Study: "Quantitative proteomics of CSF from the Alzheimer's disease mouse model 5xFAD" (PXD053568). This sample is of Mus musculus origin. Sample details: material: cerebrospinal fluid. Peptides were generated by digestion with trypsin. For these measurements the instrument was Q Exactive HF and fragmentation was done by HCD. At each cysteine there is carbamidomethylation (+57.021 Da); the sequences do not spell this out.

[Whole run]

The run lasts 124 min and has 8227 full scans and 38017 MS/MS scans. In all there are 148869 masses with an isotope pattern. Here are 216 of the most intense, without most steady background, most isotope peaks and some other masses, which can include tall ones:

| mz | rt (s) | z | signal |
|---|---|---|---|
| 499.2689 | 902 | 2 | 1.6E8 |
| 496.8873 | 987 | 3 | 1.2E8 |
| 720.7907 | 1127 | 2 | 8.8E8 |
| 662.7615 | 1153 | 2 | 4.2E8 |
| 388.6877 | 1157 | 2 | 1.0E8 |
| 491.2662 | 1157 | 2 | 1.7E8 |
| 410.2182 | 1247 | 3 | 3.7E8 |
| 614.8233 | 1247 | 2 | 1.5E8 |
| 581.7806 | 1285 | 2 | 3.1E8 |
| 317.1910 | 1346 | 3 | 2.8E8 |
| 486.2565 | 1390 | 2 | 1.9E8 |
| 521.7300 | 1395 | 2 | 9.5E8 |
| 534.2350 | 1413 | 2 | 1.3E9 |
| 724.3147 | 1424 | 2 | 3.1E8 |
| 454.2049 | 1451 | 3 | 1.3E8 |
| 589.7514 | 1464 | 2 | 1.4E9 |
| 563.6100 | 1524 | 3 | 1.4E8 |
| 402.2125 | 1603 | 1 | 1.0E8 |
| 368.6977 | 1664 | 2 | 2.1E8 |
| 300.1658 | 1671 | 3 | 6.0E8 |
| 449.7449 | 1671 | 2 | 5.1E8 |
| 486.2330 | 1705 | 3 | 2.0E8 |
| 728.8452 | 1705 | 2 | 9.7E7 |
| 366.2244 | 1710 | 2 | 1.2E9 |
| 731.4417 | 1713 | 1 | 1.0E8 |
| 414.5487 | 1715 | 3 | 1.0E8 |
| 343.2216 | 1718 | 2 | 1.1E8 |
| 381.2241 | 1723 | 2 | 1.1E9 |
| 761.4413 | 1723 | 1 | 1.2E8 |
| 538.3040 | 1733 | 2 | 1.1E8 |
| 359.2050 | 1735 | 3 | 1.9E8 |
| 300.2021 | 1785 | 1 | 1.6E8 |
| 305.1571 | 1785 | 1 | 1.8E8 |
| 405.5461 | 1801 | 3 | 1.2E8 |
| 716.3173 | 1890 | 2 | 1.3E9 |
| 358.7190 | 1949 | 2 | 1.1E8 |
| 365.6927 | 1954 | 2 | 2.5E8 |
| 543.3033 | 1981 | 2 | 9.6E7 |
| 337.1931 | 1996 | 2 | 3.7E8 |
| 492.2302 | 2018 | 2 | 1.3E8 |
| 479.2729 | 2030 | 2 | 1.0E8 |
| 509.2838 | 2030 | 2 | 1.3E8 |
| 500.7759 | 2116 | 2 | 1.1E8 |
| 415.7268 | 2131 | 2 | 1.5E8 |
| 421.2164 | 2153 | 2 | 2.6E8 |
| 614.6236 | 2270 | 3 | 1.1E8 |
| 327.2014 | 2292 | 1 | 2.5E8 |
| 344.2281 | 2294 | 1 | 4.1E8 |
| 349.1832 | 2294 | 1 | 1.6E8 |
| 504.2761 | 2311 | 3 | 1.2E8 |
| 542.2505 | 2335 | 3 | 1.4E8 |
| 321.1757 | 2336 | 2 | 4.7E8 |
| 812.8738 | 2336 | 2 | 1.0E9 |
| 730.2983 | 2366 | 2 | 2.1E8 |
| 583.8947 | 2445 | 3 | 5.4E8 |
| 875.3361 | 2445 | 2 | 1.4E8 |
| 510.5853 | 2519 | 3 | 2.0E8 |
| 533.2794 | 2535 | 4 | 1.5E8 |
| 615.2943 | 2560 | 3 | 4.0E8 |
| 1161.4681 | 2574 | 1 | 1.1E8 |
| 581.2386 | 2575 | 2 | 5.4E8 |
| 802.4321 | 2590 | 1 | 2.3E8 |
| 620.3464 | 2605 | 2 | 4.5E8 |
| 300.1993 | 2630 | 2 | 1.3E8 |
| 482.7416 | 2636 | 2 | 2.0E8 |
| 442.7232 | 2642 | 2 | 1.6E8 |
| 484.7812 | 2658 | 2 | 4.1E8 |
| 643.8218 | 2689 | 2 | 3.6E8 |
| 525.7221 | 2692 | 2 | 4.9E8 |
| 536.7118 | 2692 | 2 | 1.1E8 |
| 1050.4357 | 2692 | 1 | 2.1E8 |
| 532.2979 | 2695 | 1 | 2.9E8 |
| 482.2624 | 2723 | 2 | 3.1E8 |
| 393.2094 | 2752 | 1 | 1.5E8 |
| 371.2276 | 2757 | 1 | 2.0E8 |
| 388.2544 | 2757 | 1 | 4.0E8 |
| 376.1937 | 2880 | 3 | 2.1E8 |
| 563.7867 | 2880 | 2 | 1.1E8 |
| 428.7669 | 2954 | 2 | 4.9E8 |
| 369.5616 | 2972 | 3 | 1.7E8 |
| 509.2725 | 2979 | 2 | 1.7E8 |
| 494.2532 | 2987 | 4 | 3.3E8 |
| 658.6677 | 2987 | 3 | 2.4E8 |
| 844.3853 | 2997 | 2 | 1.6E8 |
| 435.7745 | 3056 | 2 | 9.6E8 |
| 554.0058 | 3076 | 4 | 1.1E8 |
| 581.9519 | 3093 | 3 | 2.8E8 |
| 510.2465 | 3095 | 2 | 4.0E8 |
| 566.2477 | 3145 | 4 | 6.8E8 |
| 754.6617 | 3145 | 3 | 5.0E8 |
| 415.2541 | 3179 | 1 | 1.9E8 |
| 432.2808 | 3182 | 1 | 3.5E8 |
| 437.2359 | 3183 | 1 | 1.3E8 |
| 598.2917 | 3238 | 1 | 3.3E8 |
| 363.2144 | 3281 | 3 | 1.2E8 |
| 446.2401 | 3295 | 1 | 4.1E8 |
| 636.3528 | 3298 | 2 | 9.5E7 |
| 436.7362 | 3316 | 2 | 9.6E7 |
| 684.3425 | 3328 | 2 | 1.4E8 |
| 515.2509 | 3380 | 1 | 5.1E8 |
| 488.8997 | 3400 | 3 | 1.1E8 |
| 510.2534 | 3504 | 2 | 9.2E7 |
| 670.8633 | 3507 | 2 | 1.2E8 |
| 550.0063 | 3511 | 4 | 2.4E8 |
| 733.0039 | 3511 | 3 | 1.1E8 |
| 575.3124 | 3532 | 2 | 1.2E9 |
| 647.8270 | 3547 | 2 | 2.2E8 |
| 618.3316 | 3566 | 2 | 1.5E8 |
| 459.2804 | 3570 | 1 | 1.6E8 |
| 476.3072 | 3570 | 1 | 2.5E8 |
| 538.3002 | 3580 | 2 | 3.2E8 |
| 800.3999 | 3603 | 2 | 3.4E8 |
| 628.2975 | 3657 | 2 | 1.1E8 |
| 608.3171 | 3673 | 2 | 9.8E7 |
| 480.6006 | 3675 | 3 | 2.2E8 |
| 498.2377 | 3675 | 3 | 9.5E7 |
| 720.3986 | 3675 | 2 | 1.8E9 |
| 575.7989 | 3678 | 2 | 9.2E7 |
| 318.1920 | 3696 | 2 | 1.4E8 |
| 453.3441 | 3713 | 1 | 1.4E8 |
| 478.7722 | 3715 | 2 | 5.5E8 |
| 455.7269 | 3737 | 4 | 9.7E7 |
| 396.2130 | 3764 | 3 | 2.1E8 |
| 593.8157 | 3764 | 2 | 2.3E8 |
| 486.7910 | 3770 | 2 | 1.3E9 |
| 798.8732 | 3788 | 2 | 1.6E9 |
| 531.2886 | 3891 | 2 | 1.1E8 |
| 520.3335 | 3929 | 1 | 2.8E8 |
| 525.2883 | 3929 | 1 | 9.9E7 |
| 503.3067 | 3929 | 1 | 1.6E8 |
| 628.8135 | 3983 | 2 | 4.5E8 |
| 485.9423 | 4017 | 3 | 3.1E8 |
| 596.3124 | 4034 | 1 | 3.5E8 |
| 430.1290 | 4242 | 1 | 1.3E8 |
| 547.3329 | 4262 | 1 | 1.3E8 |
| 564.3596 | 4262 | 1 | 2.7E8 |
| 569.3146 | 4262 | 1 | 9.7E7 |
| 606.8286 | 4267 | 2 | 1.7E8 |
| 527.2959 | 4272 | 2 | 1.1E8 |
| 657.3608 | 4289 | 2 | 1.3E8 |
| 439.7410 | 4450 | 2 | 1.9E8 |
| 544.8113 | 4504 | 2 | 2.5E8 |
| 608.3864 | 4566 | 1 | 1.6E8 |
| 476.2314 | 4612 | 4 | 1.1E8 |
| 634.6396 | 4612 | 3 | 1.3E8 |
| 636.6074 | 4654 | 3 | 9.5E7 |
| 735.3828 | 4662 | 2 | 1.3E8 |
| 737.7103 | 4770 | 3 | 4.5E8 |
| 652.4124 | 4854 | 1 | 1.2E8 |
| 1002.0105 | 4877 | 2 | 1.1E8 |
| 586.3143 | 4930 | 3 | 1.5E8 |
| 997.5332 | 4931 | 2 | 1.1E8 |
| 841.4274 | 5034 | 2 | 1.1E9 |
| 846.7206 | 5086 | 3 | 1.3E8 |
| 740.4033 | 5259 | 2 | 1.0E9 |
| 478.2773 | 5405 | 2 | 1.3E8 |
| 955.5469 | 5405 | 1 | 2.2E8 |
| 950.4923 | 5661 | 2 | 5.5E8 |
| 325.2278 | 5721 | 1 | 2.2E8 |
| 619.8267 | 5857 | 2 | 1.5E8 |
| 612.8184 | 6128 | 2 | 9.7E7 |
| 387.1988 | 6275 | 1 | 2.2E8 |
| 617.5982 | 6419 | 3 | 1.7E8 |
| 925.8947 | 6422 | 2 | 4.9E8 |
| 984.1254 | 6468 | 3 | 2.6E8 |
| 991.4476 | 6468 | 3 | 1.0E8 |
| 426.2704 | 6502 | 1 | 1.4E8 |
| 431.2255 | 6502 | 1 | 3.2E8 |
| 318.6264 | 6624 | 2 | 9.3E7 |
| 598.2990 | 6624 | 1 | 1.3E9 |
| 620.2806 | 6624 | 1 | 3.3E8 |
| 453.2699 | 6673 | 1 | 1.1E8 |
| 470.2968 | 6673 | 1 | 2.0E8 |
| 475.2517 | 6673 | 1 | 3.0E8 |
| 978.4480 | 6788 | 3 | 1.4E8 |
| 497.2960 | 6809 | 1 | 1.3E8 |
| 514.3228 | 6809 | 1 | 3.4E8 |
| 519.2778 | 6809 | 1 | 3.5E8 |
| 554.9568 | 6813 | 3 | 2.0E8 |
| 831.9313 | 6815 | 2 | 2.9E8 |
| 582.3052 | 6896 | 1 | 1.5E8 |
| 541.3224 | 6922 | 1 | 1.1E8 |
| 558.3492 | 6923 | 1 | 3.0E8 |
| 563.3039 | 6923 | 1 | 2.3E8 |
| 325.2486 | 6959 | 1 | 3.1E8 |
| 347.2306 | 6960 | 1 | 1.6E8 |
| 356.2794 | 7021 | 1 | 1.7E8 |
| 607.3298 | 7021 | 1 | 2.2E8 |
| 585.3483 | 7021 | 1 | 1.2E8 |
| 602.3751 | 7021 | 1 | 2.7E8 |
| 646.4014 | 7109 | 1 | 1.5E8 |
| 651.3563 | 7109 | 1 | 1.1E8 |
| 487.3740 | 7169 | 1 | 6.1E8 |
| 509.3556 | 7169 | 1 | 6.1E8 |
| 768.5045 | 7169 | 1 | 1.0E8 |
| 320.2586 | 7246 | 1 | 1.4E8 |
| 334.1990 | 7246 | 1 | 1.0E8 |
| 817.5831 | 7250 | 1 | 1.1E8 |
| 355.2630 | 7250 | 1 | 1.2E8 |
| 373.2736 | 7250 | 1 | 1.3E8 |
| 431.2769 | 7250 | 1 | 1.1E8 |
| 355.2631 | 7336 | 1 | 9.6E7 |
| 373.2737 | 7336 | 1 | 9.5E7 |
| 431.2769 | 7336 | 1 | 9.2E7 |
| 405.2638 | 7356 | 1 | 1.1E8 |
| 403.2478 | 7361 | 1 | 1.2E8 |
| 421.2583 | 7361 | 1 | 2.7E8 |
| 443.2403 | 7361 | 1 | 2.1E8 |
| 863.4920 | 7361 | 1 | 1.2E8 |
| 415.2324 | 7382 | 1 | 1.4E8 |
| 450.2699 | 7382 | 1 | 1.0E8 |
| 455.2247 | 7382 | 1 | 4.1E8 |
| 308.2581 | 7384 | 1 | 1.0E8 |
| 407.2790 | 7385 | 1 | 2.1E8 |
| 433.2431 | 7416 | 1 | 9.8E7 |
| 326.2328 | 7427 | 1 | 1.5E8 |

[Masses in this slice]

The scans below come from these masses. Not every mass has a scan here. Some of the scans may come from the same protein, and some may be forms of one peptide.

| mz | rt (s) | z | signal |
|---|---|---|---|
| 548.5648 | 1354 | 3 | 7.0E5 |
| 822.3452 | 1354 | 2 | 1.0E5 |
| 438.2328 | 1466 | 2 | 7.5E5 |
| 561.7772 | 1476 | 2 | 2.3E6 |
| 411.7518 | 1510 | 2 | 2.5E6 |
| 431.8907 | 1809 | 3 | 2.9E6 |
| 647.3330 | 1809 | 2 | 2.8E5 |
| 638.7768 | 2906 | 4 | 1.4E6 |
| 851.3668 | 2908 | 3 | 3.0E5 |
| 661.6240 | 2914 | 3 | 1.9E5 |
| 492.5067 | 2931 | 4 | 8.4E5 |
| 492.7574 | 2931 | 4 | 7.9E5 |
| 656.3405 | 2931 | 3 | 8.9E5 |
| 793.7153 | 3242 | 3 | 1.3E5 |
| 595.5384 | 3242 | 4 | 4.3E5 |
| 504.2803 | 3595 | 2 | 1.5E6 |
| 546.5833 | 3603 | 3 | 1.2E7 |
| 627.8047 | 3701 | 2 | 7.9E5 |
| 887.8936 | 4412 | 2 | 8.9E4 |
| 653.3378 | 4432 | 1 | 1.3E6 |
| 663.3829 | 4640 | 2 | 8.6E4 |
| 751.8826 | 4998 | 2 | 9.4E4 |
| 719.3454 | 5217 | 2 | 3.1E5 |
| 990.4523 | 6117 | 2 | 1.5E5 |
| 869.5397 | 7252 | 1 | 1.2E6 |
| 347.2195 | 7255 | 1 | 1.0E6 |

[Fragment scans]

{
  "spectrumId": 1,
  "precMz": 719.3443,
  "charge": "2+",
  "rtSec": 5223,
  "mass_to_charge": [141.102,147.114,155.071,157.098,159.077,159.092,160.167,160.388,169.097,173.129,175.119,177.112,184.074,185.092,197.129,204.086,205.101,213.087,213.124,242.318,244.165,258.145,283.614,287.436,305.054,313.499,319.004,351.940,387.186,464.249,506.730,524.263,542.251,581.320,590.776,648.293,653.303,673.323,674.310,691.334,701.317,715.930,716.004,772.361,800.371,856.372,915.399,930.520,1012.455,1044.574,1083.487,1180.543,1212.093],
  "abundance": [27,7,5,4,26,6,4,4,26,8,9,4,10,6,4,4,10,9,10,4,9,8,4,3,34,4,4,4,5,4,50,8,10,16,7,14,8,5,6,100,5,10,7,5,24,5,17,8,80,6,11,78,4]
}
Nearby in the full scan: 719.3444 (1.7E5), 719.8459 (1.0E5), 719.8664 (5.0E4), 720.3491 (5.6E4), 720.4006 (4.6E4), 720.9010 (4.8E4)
Identified fragments: y1 175.119; y3 524.263; y4 653.303; y5 800.371; y6 915.399; y7 1012.455; y7++ 506.730; y8 1083.487; y8++ 542.251; y9 1180.543; y9++ 590.776; b2 159.077; b3 258.145; internal PA-CO 141.102; internal PA 169.097; internal PD-CO 185.092; internal VP 197.129; internal PD 213.087; Imm-W 159.092
Assignment: SAVPAPDFEWYR
Match confidence: 99%
From: Limbic system-associated membrane protein (Lsamp, Q8BLK3)

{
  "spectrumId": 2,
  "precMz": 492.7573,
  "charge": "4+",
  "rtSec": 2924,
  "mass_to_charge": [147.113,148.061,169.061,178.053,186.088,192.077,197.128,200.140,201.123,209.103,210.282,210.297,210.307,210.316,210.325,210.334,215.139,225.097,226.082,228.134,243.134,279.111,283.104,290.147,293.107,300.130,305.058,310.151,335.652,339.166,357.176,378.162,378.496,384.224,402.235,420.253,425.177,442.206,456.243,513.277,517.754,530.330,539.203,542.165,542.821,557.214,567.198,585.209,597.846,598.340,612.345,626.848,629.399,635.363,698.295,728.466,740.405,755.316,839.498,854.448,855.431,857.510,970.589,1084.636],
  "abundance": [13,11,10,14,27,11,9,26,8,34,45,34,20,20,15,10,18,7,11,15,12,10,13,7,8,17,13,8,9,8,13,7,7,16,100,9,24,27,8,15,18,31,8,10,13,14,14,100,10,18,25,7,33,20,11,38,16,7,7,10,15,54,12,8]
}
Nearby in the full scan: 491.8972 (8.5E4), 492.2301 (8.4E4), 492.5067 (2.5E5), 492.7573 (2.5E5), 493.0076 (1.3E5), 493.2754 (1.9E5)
Identified fragments: y1 147.113; y4 402.235; y5 530.330; y6 629.399; y7 728.466; y8 857.510; y9 970.589; y10 1084.636; y10++ 542.821; y12++ 635.363; b2 209.103; b3 310.151; b4 425.177; b5 585.209; b5++ 293.107; b6 698.295; b7 755.316; b7++ 378.162; y4-H2O 384.224; y8-H2O 839.498; y8-H2O++ 420.253; y11-H2O++ 597.846; y11-NH3++ 598.340; y12-NH3++ 626.848; b5-H2O 567.198; a5 557.214; internal GQ 186.088; internal NL-CO 200.140; internal LE-CO 215.139; internal NL 228.134; internal LE 243.134; internal GQN 300.130; internal NLE-H2O 339.166; internal NLE 357.176; internal NLEV 456.243
Assignment: AHTDCLGQNLEVVKPGTK as its M+1 isotope
Match confidence: 99%
From: Tumor necrosis factor receptor superfamily member 21 (Tnfrsf21, Q9EPU5)

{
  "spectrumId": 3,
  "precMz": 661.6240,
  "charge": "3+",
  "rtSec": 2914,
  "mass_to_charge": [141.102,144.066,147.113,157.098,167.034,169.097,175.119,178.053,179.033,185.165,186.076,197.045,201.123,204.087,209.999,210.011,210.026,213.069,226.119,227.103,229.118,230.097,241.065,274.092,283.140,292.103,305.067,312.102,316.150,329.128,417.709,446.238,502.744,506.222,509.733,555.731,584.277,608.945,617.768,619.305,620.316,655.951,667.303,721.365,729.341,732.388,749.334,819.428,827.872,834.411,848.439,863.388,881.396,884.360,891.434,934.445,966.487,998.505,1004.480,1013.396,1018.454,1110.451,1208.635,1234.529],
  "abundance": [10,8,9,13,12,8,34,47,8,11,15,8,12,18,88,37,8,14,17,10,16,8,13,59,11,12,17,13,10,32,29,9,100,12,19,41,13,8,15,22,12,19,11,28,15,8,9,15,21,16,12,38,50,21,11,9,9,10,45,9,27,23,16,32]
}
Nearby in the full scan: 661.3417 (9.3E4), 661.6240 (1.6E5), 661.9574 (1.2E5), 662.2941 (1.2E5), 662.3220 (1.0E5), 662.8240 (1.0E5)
Identified fragments: y1 175.119; y5 620.316; y6 721.365; y7 881.396; y8 1018.454; y8++ 509.733; y10 1234.529; y10++ 617.768; y11++ 667.303; y14++ 827.872; y15++ 863.388; b3 329.128; b7 749.334; a2 230.097; prec-NH3+++ 655.951; internal PAG 226.119; internal VSE 316.150
Assignment: CPAGTYVSEHCTNMSLR
Match confidence: 99%
From: Tumor necrosis factor receptor superfamily member 21 (Tnfrsf21, Q9EPU5)

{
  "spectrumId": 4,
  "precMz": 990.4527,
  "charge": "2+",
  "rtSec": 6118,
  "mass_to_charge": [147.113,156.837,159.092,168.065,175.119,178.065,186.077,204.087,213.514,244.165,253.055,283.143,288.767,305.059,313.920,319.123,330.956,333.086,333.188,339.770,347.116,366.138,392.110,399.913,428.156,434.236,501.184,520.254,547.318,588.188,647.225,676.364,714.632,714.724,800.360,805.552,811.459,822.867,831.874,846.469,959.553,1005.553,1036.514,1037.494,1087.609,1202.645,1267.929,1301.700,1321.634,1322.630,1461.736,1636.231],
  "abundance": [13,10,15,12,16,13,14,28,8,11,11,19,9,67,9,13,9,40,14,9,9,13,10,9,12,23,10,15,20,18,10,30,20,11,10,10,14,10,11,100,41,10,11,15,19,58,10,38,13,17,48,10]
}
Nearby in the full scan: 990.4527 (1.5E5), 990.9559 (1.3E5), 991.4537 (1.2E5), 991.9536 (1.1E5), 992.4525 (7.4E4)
Identified fragments: y1 175.119; y3 333.188; y4 434.236; y5 547.318; y6 676.364; y8 846.469; y9 959.553; y10 1087.609; y11 1202.645; y12 1301.700; y13 1461.736; b3 333.086; internal CW-CO 319.123; internal CW 347.116; Imm-W 159.092
Assignment: GDCWCVDQLGLELTGTR
Match confidence: 99%
From: Testican-2 (Spock2, Q9ER58)

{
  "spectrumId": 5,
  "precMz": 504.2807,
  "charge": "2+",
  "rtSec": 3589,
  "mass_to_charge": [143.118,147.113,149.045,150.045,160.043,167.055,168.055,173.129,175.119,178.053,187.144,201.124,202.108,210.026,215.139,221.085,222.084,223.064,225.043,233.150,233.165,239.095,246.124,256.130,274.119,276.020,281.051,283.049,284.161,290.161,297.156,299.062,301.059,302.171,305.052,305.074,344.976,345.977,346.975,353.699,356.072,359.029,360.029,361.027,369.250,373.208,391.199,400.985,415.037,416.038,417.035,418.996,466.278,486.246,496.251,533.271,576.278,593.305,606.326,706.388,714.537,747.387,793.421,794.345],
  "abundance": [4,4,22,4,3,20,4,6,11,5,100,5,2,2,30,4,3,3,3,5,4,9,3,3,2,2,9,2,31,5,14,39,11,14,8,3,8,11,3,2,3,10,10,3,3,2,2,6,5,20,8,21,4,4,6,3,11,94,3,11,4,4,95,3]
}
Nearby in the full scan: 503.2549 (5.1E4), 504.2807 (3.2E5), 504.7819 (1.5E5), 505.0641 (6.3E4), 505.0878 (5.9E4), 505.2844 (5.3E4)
Identified fragments: y1 175.119; y4 496.251; y5 593.305; y5++ 297.156; y6 706.388; y6++ 353.699; y7 793.421; b2 215.139; b3 302.171; y5-NH3 576.278; b3-H2O 284.161; a2 187.144; internal LS-CO 173.129; internal LS 201.124; internal PGT 256.130
Assignment: TLSLPGTYR
Match confidence: 98%
From: Tumor necrosis factor receptor superfamily member 21 (Tnfrsf21, Q9EPU5)

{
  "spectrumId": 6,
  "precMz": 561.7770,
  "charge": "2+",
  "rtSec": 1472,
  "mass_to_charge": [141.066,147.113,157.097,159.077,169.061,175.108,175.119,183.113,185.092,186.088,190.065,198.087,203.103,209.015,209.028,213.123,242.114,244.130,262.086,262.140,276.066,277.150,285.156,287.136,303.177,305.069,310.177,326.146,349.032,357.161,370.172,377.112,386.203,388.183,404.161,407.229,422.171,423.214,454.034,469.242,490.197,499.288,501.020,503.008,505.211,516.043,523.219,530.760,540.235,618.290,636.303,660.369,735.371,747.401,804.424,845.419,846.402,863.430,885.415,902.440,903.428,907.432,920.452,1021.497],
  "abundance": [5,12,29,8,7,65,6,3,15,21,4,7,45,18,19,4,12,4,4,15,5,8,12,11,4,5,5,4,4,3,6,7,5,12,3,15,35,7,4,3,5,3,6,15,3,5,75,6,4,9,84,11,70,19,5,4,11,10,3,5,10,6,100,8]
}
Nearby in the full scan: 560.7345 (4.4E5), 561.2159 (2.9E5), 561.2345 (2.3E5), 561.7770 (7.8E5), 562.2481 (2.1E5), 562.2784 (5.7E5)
Identified fragments: y1 147.113; y2 262.140; y3 422.171; y4 523.219; y5 636.303; y6 735.371; y7 863.430; y8 920.452; y9 1021.497; b2 203.103; b4 388.183; y2-H2O 244.130; y3-H2O 404.161; y4-H2O 505.211; y5-H2O 618.290; y7-H2O 845.419; y7-NH3 846.402; y7-H2O++ 423.214; y8-H2O 902.440; y8-NH3 903.428; b2-H2O 185.092; b3-H2O 242.114; b4-H2O 370.172; b5-H2O 469.242; a2 175.108; internal TG-H2O 141.066; internal TG 159.077; internal GQ 186.088; internal TC 262.086; internal CD 276.066; internal GQV 285.156; internal TGQ 287.136; internal TCD 377.112; internal TGQV 386.203; internal LTCD 490.197
Assignment: TTGQVLTCDK
Match confidence: 99%
From: Tumor necrosis factor receptor superfamily member 21 (Tnfrsf21, Q9EPU5)

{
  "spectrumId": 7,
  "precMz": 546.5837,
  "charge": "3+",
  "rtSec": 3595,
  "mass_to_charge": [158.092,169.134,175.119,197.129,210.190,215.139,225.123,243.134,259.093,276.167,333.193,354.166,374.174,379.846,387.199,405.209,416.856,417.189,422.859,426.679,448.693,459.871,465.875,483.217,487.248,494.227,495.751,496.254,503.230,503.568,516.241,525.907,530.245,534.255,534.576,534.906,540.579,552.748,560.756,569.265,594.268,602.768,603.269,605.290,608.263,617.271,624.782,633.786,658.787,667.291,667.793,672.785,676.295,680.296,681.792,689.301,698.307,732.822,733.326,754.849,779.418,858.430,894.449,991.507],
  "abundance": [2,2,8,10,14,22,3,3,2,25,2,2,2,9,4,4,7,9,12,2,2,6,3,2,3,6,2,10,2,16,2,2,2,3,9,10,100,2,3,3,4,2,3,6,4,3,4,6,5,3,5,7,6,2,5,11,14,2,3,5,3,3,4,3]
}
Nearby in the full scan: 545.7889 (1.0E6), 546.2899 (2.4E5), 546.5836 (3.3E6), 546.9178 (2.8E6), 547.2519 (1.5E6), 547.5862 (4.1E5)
Identified fragments: no ion series assigned
Assignment: none found

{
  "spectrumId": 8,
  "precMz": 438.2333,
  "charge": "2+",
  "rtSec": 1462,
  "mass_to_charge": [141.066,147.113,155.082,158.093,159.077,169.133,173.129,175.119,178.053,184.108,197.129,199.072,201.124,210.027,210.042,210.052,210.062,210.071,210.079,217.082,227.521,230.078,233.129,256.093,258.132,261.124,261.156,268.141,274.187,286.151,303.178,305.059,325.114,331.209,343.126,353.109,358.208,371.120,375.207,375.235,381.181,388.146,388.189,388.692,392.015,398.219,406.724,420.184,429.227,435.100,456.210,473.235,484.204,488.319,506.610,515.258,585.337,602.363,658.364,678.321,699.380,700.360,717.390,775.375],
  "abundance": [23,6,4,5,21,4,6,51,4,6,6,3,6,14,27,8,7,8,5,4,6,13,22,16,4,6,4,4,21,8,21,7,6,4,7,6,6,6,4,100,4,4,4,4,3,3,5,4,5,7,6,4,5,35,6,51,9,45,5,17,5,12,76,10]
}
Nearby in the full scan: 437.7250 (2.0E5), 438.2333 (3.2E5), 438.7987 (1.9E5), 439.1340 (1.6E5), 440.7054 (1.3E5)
Identified fragments: y1 175.119; y2 274.187; y3 375.235; y4 488.319; y5 602.363; y6 717.390; b2 159.077; b4 388.146; y1-NH3 158.093; y3-NH3 358.208; y5-NH3 585.337; y6-H2O 699.380; y6-NH3 700.360; b2-H2O 141.066; b3-H2O 256.093; b4-NH3 371.120; b5-NH3 484.204; prec-H2O++ 429.227; internal TV-CO 173.129; internal TD-H2O 199.072; internal TV 201.124; internal TD 217.082; internal DN 230.078
Assignment: GTDNITVR
Match confidence: 99%
From: Limbic system-associated membrane protein (Lsamp, Q8BLK3)

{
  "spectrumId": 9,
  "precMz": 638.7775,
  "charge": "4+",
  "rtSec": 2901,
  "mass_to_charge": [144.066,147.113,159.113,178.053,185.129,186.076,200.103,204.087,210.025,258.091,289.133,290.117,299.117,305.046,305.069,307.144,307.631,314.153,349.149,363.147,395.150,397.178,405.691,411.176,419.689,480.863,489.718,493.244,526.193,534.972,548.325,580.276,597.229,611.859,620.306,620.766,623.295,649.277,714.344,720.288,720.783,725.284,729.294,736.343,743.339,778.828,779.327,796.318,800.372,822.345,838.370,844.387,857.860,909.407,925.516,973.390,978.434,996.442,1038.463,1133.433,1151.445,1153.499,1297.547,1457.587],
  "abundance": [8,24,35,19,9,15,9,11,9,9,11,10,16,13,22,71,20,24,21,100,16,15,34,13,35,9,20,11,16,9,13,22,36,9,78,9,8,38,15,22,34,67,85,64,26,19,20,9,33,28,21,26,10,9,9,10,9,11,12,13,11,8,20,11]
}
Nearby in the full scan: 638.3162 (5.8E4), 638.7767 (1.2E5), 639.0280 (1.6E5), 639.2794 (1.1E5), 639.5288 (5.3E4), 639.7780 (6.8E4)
Identified fragments: y1 147.113; y2 307.144; y4 493.244; y5 580.276; y6 743.339; y7 844.387; y9 1038.463; y10 1153.499; y11++ 620.766; y12 1297.547; y12++ 649.277; y13 1457.587; y13++ 729.294; y14++ 778.828; y15++ 822.345; y16++ 857.860; y18++ 978.434; b2 258.091; b3 395.150; b4 526.193; b5 597.229; b5++ 299.117; b6 725.284; b6++ 363.147; b7 838.370; b7++ 419.689; b8 909.407; b9 996.442; y2-H2O 289.133; y2-NH3 290.117; y13-H2O++ 720.288; y13-NH3++ 720.783; b7-NH3++ 411.176; b9-H2O++ 489.718; internal LA 185.129; internal AQ 200.103; y14++ 13C 779.327
Assignment: PCHMAQLASVCGSDGHTYSSVCK
Match confidence: 99%
From: Testican-2 (Spock2, Q9ER58)

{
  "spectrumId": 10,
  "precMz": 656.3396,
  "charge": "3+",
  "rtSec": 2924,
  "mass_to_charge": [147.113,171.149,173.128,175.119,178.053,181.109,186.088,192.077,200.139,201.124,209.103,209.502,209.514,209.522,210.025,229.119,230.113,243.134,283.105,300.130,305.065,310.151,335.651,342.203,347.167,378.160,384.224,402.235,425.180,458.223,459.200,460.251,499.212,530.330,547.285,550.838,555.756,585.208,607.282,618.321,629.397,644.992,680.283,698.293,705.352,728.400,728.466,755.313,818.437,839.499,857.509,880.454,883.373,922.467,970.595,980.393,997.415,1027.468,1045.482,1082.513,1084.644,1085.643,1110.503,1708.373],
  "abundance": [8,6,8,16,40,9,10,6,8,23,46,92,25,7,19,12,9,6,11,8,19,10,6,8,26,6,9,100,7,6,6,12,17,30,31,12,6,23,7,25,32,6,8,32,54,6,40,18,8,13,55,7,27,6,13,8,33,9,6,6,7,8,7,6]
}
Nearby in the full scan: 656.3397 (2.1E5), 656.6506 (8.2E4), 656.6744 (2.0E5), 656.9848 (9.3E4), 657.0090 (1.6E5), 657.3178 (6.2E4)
Identified fragments: y1 147.113; y4 402.235; y5 530.330; y6 629.397; y7 728.466; y8 857.509; y9 970.595; y10 1084.644; b2 209.103; b3 310.151; b4 425.180; b5 585.208; b6 698.293; b7 755.313; b7++ 378.160; b8 883.373; b9 997.415; b9++ 499.212; b10 1110.503; b10++ 555.756; y4-H2O 384.224; y8-H2O 839.499; b6-H2O 680.283; b9-NH3 980.393; a2 181.109; a10 1082.513; internal GQ 186.088; internal EV-CO 201.124; internal EV 229.119; internal LE 243.134; internal GQN 300.130; internal LEV 342.203; internal CLGQ 459.200; y10 13C 1085.643
Assignment: AHTDCLGQNLEVVKPGTK
Match confidence: 99%
From: Tumor necrosis factor receptor superfamily member 21 (Tnfrsf21, Q9EPU5)

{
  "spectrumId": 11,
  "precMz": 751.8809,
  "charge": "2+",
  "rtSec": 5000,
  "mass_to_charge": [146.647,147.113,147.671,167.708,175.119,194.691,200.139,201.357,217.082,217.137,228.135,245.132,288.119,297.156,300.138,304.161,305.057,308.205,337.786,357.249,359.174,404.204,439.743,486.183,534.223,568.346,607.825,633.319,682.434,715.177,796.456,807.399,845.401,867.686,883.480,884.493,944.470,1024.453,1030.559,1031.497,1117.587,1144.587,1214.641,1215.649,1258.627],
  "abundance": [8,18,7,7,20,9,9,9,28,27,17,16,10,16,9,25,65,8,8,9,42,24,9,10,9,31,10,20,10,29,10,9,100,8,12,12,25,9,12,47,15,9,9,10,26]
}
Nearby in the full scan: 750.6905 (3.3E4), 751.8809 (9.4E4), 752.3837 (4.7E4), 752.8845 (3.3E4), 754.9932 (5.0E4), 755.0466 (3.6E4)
Identified fragments: y1 175.119; y2 304.161; y5 633.319; y7 845.401; y8 944.470; y9 1031.497; y10 1144.587; y11 1258.627; b2 245.132; b3 359.174; a2 217.137; internal IN-CO 200.139; internal DT 217.082; internal IN 228.135
Assignment: MINLSVPDTIDER
Match confidence: 99%
From: Plastin-2 (Lcp1, Q61233) (or a close relative)

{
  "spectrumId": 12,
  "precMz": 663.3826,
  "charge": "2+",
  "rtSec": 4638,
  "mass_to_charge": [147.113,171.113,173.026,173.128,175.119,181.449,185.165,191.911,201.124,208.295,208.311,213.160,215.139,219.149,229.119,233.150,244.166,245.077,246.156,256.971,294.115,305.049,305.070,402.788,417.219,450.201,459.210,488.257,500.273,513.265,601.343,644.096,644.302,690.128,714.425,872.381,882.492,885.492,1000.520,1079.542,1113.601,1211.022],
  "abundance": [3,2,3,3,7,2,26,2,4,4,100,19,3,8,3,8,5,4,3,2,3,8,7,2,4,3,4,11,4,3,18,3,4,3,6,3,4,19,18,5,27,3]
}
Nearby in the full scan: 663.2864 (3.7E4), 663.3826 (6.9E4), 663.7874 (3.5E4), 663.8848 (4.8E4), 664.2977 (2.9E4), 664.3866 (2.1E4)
Identified fragments: y1 175.119; y3 417.219; y4 488.257; y5 601.343; y6 714.425; y8 885.492; y9 1000.520; y10 1113.601; b2 213.160; a2 185.165; internal LD-CO 201.124; internal LD 229.119
Assignment: LVLDGNLLANQR
Match confidence: 99%
From: Leucine-rich repeat transmembrane protein FLRT1 (Flrt1, Q6RKD8)

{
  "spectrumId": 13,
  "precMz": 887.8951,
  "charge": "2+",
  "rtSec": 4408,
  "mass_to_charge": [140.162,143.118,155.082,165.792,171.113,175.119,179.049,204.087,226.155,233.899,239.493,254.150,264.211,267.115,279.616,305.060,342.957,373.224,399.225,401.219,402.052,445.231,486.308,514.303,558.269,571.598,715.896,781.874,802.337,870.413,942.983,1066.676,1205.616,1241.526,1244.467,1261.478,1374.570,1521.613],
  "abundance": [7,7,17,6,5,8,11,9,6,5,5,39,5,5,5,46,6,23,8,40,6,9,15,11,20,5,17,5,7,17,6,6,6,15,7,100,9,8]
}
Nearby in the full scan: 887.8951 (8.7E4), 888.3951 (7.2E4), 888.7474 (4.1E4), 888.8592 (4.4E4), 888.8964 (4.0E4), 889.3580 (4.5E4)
Identified fragments: y1 175.119; y4 558.269; y6 802.337; y10 1261.478; y11 1374.570; b2 155.082; b3 254.150; b4 401.219; b5 514.303; a3 226.155; a4 373.224; a5 486.308
Assignment: PGVFIPSCDEDGYYR
Match confidence: 99%
From: Testican-2 (Spock2, Q9ER58)

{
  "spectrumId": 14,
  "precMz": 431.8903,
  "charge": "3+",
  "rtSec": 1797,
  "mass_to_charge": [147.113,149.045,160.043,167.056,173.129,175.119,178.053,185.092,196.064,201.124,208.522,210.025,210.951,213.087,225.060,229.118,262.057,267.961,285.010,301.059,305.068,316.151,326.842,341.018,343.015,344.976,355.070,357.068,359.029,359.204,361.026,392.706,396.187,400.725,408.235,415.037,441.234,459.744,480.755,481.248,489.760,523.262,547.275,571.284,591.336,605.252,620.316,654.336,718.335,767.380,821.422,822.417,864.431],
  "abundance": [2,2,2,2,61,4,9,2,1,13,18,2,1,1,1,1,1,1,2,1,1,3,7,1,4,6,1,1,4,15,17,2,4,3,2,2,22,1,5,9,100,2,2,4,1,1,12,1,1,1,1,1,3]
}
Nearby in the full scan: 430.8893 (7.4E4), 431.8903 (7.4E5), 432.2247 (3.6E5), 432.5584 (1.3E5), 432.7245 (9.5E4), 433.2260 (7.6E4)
Identified fragments: y1 175.119; y3 359.204; y5 571.284; y7++ 392.706; y8++ 441.234; y9++ 489.760; y9+++ 326.842; y10++ 547.275; b2 201.124; b3 316.151; y7-NH3 767.380; y8-NH3 864.431; y9-H2O++ 480.755; y9-NH3++ 481.248; a2 173.129; internal SP 185.092; internal DP 213.087; internal LD 229.118; internal PPGR 408.235; internal PGRPD 523.262; internal PPGRPD 620.316
Assignment: SLDPPGRPDSPR
Match confidence: 99%
From: Metabotropic glycine receptor (Gpr158, Q8C419)

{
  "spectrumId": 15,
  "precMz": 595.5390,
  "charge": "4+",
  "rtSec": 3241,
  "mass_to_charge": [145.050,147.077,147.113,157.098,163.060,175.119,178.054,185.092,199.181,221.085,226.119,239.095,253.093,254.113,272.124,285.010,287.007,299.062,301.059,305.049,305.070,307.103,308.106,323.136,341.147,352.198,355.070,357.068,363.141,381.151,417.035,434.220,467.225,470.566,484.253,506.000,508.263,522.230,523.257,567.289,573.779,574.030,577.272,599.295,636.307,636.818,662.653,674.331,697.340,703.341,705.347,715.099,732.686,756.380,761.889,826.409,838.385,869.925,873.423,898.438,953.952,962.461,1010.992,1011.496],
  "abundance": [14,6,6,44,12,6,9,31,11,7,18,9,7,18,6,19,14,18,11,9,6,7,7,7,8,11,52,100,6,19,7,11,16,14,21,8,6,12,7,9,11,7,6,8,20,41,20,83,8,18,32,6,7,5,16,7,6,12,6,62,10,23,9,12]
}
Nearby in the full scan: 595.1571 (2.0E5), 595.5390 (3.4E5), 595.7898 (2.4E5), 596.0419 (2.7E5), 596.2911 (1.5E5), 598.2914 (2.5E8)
Identified fragments: y1 175.119; y3 434.220; y7 873.423; y10++ 636.818; y11++ 705.347; y11+++ 470.566; y12++ 761.889; y12+++ 508.263; y13++ 826.409; y14++ 869.925; y15++ 898.438; y15+++ 599.295; y16++ 962.461; y17++ 1010.992; y17+++ 674.331; y18+++ 703.341; y20++++ 573.779; b2 185.092; b3 272.124; y16-NH3++ 953.952; b3-H2O 254.113; b4-H2O 341.147; a2 157.098; internal PQ 226.119; internal SELH 467.225; y20++++ 13C 574.030; y17++ 13C 1011.496
Assignment: SPSSPQGSELHGWRPQVDCVR
Match confidence: 99%
From: GDNF family receptor alpha-2 (Gfra2, O08842)

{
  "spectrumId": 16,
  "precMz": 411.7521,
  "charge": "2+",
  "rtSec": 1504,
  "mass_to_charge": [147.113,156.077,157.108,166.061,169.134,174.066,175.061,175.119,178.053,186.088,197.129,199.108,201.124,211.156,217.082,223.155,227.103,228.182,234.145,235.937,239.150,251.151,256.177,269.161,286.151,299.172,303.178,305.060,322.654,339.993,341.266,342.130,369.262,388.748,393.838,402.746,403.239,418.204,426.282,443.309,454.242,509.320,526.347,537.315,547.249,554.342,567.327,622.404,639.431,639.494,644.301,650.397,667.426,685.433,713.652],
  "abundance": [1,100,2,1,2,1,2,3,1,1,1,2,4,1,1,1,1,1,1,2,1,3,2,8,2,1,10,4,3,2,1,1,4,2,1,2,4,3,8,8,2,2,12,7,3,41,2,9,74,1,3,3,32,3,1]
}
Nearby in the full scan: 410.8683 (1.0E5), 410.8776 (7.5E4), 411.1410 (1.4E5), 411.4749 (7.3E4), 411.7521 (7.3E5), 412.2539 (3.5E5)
Identified fragments: no ion series assigned
Assignment: no confident match

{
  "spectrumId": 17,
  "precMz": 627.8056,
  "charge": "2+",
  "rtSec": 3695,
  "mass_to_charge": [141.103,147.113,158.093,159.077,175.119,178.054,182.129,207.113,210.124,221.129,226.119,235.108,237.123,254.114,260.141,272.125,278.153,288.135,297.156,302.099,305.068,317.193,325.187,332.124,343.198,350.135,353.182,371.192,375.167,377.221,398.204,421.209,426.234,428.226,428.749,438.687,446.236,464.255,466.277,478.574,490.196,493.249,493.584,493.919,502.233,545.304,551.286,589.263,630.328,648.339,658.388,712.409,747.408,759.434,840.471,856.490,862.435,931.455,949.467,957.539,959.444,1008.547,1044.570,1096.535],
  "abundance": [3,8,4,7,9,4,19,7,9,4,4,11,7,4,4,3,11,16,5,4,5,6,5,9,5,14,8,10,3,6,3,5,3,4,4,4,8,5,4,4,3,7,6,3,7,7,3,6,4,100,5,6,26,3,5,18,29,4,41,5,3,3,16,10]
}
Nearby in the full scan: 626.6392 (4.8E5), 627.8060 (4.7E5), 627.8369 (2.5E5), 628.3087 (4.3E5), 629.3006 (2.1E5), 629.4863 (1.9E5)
Identified fragments: y1 147.113; y2 278.153; y3 377.221; y4 464.255; y5 551.286; y6 648.339; y7 747.408; y8 862.435; y9 949.467; y10 1096.535; b2 159.077; y2-H2O 260.141; y6-H2O 630.328; y9-H2O 931.455; b3-H2O 288.135; b4-H2O 375.167; b5-H2O 490.196; b6-H2O 589.263; b10-H2O 959.444; internal FS-CO 207.113; internal FS 235.108; internal PSS-H2O 254.114; internal PSS 272.125; internal FSD-H2O 332.124; internal FSD 350.135; internal VPSS 371.192; internal PSSVM 502.233
Assignment: GTFSDVPSSVMK
Match confidence: 99%
From: Tumor necrosis factor receptor superfamily member 21 (Tnfrsf21, Q9EPU5)

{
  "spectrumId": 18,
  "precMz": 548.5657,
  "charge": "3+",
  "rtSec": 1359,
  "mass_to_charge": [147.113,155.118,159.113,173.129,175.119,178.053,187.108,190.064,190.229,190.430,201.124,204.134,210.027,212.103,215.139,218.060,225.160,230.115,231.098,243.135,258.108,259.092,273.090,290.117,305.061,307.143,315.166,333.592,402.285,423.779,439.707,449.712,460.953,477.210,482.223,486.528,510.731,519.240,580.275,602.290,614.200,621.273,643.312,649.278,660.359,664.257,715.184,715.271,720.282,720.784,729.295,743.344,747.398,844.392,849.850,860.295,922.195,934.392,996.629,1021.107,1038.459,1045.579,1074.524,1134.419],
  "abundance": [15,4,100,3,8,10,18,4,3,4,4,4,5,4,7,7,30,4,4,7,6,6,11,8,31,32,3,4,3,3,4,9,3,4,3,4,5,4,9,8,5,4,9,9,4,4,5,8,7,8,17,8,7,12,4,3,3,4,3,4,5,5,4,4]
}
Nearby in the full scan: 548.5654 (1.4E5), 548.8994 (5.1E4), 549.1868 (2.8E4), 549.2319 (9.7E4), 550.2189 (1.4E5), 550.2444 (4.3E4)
Compared with scan 9, the neutral mass is about 908.41 Da lighter. Shared peaks include that scan's y1, y2, y5, y6, y7, y9, y12++ and y13++.
Identified fragments: y1 147.113; y2 307.143; y5 580.275; y6 743.344; y7 844.392; y9 1038.459; y12++ 649.278; y13++ 729.295; y13+++ 486.528; b2 187.108; y2-NH3 290.117; y8-H2O++ 482.223; y9-H2O++ 510.731; y13-H2O++ 720.282; y13-NH3++ 720.784; a2 159.113; internal CG-CO 190.064; internal CG 218.060
Assignment: SVCGSDGHTYSSVCK
Match confidence: 99%
From: Testican-2 (Spock2, Q9ER58)

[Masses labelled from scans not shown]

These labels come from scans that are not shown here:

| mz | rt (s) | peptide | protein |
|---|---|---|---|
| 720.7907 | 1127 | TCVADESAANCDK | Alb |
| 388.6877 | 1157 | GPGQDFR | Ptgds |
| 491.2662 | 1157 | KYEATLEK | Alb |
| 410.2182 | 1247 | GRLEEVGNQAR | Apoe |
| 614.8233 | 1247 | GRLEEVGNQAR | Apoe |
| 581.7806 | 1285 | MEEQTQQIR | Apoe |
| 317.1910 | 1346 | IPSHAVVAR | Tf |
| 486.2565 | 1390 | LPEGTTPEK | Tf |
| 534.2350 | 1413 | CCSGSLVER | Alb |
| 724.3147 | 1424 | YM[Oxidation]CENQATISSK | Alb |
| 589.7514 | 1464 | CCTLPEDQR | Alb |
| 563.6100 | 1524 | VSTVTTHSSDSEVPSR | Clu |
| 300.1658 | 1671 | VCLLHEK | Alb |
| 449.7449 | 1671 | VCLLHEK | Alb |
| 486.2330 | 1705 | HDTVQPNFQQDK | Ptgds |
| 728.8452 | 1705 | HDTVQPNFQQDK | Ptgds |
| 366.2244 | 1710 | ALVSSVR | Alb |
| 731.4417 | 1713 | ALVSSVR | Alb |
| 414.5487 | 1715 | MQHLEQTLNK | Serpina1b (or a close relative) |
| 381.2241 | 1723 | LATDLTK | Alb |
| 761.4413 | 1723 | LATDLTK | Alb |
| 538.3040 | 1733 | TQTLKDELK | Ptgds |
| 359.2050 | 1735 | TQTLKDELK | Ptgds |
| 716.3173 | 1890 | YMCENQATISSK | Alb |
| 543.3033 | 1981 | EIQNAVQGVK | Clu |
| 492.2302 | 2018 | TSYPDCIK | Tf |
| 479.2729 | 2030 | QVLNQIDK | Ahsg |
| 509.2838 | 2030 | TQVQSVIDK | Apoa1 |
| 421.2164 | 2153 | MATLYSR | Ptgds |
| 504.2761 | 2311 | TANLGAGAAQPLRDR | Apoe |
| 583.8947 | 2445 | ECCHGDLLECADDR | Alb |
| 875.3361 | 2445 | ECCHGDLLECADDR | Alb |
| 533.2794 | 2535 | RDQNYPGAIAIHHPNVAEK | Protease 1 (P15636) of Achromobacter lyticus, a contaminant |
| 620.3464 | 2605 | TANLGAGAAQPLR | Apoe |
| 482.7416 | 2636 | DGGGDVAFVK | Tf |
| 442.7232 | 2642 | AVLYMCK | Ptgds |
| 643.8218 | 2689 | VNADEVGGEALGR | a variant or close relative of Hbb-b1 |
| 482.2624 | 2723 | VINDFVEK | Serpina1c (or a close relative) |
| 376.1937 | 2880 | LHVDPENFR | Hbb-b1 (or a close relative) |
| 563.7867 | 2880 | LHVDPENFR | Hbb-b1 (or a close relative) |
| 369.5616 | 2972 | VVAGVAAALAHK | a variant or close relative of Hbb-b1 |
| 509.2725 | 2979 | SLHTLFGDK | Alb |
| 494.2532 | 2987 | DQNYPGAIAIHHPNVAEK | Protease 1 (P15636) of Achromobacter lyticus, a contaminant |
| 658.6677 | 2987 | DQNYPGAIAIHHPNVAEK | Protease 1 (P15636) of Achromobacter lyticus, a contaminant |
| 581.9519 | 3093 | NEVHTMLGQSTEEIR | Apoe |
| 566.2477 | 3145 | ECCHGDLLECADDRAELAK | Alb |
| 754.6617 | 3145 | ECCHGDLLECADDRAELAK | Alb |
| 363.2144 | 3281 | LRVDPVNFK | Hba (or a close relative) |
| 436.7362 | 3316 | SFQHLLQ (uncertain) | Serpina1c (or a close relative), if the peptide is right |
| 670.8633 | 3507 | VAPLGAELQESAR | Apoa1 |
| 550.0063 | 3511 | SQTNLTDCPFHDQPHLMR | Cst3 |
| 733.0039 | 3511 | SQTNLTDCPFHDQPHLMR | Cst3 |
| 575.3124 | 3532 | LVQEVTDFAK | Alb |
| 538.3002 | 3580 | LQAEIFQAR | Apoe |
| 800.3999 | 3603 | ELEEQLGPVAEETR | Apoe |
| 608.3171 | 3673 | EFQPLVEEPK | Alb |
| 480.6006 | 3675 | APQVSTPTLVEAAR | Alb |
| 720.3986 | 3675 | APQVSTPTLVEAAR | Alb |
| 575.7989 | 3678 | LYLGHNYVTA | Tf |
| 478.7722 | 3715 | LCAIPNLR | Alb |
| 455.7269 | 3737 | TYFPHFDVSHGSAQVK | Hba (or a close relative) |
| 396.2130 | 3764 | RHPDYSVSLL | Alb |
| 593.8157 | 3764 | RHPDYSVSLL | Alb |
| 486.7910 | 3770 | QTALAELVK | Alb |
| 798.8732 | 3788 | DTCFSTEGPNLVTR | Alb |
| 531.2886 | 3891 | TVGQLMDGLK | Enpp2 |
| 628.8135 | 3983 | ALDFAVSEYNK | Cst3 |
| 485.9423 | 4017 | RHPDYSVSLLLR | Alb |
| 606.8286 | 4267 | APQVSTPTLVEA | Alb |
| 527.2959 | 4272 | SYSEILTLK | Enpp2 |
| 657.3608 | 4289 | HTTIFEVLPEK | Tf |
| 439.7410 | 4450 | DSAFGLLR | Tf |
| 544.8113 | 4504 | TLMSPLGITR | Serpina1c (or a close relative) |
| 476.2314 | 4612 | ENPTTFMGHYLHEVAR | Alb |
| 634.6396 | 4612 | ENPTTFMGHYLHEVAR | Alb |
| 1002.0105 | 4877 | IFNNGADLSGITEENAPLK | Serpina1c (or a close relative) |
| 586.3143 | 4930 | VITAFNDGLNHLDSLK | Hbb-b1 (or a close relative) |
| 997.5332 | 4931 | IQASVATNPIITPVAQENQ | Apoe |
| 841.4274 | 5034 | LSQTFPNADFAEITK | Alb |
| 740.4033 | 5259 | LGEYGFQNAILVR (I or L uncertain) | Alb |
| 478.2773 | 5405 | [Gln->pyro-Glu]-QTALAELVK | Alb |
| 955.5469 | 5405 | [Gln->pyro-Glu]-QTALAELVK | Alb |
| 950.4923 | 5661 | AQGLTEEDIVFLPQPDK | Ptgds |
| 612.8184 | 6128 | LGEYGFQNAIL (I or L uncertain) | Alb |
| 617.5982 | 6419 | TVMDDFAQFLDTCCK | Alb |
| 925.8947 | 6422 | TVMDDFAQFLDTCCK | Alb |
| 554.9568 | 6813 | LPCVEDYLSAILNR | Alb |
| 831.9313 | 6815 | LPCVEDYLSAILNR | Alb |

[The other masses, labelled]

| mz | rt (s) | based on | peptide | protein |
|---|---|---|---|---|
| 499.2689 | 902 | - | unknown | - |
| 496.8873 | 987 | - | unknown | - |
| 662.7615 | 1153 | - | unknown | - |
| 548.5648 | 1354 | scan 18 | SVCGSDGHTYSSVCK | Spock2 |
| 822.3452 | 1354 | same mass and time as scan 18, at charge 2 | SVCGSDGHTYSSVCK | Spock2 |
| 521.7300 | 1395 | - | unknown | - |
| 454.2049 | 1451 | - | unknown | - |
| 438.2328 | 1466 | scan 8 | GTDNITVR | Lsamp |
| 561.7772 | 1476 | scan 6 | TTGQVLTCDK | Tnfrsf21 |
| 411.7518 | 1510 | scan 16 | unknown | - |
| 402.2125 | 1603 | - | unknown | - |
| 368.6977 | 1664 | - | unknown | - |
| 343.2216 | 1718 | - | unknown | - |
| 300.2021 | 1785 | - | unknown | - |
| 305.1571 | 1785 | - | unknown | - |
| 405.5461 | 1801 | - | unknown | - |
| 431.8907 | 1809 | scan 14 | SLDPPGRPDSPR | Gpr158 |
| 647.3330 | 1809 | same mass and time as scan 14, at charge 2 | SLDPPGRPDSPR | Gpr158 |
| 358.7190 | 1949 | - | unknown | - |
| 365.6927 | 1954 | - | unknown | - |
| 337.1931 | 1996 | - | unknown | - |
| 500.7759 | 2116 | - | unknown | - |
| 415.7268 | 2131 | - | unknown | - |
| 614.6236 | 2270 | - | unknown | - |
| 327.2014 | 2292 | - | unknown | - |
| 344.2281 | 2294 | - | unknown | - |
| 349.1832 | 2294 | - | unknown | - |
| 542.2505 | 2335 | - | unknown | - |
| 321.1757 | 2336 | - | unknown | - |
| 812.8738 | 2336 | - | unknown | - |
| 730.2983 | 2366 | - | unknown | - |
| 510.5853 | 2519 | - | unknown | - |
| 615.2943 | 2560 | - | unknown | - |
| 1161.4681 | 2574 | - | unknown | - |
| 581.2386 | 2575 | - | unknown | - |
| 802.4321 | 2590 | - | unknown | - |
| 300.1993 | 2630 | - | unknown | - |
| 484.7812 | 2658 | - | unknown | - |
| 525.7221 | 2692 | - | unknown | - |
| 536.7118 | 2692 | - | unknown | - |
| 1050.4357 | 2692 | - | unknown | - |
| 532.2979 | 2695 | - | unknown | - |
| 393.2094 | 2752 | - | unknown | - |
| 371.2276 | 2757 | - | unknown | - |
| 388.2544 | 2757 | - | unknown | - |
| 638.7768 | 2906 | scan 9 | PCHMAQLASVCGSDGHTYSSVCK | Spock2 |
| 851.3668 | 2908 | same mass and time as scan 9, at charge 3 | PCHMAQLASVCGSDGHTYSSVCK | Spock2 |
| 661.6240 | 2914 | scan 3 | CPAGTYVSEHCTNMSLR | Tnfrsf21 |
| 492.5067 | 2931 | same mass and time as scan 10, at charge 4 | AHTDCLGQNLEVVKPGTK | Tnfrsf21 |
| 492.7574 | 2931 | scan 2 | AHTDCLGQNLEVVKPGTK as its M+1 isotope | Tnfrsf21 |
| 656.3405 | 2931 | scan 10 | AHTDCLGQNLEVVKPGTK | Tnfrsf21 |
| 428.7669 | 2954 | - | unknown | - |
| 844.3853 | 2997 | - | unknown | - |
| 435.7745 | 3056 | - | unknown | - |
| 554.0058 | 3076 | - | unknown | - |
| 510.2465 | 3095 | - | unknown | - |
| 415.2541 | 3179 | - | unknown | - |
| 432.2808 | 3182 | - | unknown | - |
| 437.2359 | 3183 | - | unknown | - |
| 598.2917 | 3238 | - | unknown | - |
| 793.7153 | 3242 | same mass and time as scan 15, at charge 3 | SPSSPQGSELHGWRPQVDCVR | Gfra2 |
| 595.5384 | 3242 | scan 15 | SPSSPQGSELHGWRPQVDCVR | Gfra2 |
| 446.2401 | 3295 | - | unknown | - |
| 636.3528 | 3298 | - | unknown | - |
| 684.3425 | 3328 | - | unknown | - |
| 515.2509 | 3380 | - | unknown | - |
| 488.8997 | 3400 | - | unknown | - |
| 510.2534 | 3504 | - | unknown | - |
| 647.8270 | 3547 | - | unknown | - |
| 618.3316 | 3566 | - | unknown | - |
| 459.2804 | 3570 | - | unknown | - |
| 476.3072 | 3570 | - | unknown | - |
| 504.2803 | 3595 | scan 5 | TLSLPGTYR | Tnfrsf21 |
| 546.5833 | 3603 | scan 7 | unknown | - |
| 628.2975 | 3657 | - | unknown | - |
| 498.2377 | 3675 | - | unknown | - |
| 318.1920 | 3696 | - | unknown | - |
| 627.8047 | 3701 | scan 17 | GTFSDVPSSVMK | Tnfrsf21 |
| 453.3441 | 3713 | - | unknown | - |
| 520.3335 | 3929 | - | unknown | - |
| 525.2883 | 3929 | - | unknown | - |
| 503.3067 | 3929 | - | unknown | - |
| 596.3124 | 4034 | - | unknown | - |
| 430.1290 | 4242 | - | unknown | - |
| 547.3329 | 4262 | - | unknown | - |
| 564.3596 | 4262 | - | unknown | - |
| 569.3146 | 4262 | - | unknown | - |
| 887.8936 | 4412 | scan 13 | PGVFIPSCDEDGYYR | Spock2 |
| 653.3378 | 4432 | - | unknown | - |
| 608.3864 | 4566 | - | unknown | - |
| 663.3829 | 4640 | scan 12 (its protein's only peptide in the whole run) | LVLDGNLLANQR | Flrt1 (rests on one peptide) |
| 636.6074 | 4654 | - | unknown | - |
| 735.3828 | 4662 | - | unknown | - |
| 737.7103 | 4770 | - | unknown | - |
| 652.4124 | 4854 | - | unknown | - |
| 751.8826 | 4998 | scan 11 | MINLSVPDTIDER | Lcp1 (or a close relative) |
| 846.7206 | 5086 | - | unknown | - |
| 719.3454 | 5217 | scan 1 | SAVPAPDFEWYR | Lsamp |
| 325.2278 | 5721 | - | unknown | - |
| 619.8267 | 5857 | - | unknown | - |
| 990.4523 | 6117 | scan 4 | GDCWCVDQLGLELTGTR | Spock2 |
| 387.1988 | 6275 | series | likely a PEG-type polymer or detergent, one of a series with steps of C2H4O | - |
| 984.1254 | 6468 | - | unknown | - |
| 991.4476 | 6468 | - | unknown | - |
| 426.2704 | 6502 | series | likely a PEG-type polymer or detergent, one of a series with steps of C2H4O | - |
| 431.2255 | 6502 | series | likely a PEG-type polymer or detergent, one of a series with steps of C2H4O | - |
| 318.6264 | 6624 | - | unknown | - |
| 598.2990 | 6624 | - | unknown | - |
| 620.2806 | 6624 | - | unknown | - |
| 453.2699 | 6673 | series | likely a PEG-type polymer or detergent, one of a series with steps of C2H4O | - |
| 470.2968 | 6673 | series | likely a PEG-type polymer or detergent, one of a series with steps of C2H4O | - |
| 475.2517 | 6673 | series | likely a PEG-type polymer or detergent, one of a series with steps of C2H4O | - |
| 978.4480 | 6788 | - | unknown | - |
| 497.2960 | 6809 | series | likely a PEG-type polymer or detergent, one of a series with steps of C2H4O | - |
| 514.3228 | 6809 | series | likely a PEG-type polymer or detergent, one of a series with steps of C2H4O | - |
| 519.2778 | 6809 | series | likely a PEG-type polymer or detergent, one of a series with steps of C2H4O | - |
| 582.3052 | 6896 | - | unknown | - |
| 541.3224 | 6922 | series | likely a PEG-type polymer or detergent, one of a series with steps of C2H4O | - |
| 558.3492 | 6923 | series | likely a PEG-type polymer or detergent, one of a series with steps of C2H4O | - |
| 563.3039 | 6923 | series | likely a PEG-type polymer or detergent, one of a series with steps of C2H4O | - |
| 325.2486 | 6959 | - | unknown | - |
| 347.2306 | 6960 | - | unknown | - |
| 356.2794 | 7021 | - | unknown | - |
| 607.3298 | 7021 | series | likely a PEG-type polymer or detergent, one of a series with steps of C2H4O | - |
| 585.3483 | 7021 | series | likely a PEG-type polymer or detergent, one of a series with steps of C2H4O | - |
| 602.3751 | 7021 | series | likely a PEG-type polymer or detergent, one of a series with steps of C2H4O | - |
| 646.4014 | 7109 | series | likely a PEG-type polymer or detergent, one of a series with steps of C2H4O | - |
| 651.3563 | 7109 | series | likely a PEG-type polymer or detergent, one of a series with steps of C2H4O | - |
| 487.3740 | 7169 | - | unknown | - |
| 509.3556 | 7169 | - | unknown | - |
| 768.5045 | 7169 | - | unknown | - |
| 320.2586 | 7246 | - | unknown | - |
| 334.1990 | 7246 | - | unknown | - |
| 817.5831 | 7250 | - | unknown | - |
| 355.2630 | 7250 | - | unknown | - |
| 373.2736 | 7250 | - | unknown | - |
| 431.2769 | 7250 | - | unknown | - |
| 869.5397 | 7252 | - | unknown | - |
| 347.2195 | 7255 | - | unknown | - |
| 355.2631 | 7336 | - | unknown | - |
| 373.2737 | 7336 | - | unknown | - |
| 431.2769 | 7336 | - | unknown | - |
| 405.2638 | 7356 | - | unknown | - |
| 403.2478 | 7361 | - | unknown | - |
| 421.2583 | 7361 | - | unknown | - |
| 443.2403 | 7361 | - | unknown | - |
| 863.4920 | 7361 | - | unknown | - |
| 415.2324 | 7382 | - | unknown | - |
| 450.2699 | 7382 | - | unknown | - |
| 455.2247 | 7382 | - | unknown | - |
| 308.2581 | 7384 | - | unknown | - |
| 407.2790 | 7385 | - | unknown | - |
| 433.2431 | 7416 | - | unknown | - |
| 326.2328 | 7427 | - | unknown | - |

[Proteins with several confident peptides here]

- Scans 1 and 8: 2 peptides of Limbic system-associated membrane protein (Lsamp, Q8BLK3). These scans cover residues 37-44 and 242-253 of its 341 residues.
- Scans 2, 3, 5, 6, 10 and 17: 5 peptides of Tumor necrosis factor receptor superfamily member 21 (Tnfrsf21, Q9EPU5). These scans cover residues 47-55, 60-86, 174-185 and 188-205 of its 655 residues.
- Scans 4, 9, 13 and 18: 4 peptides of Testican-2 (Spock2, Q9ER58). These scans cover residues 138-160, 329-343 and 352-368 of its 423 residues.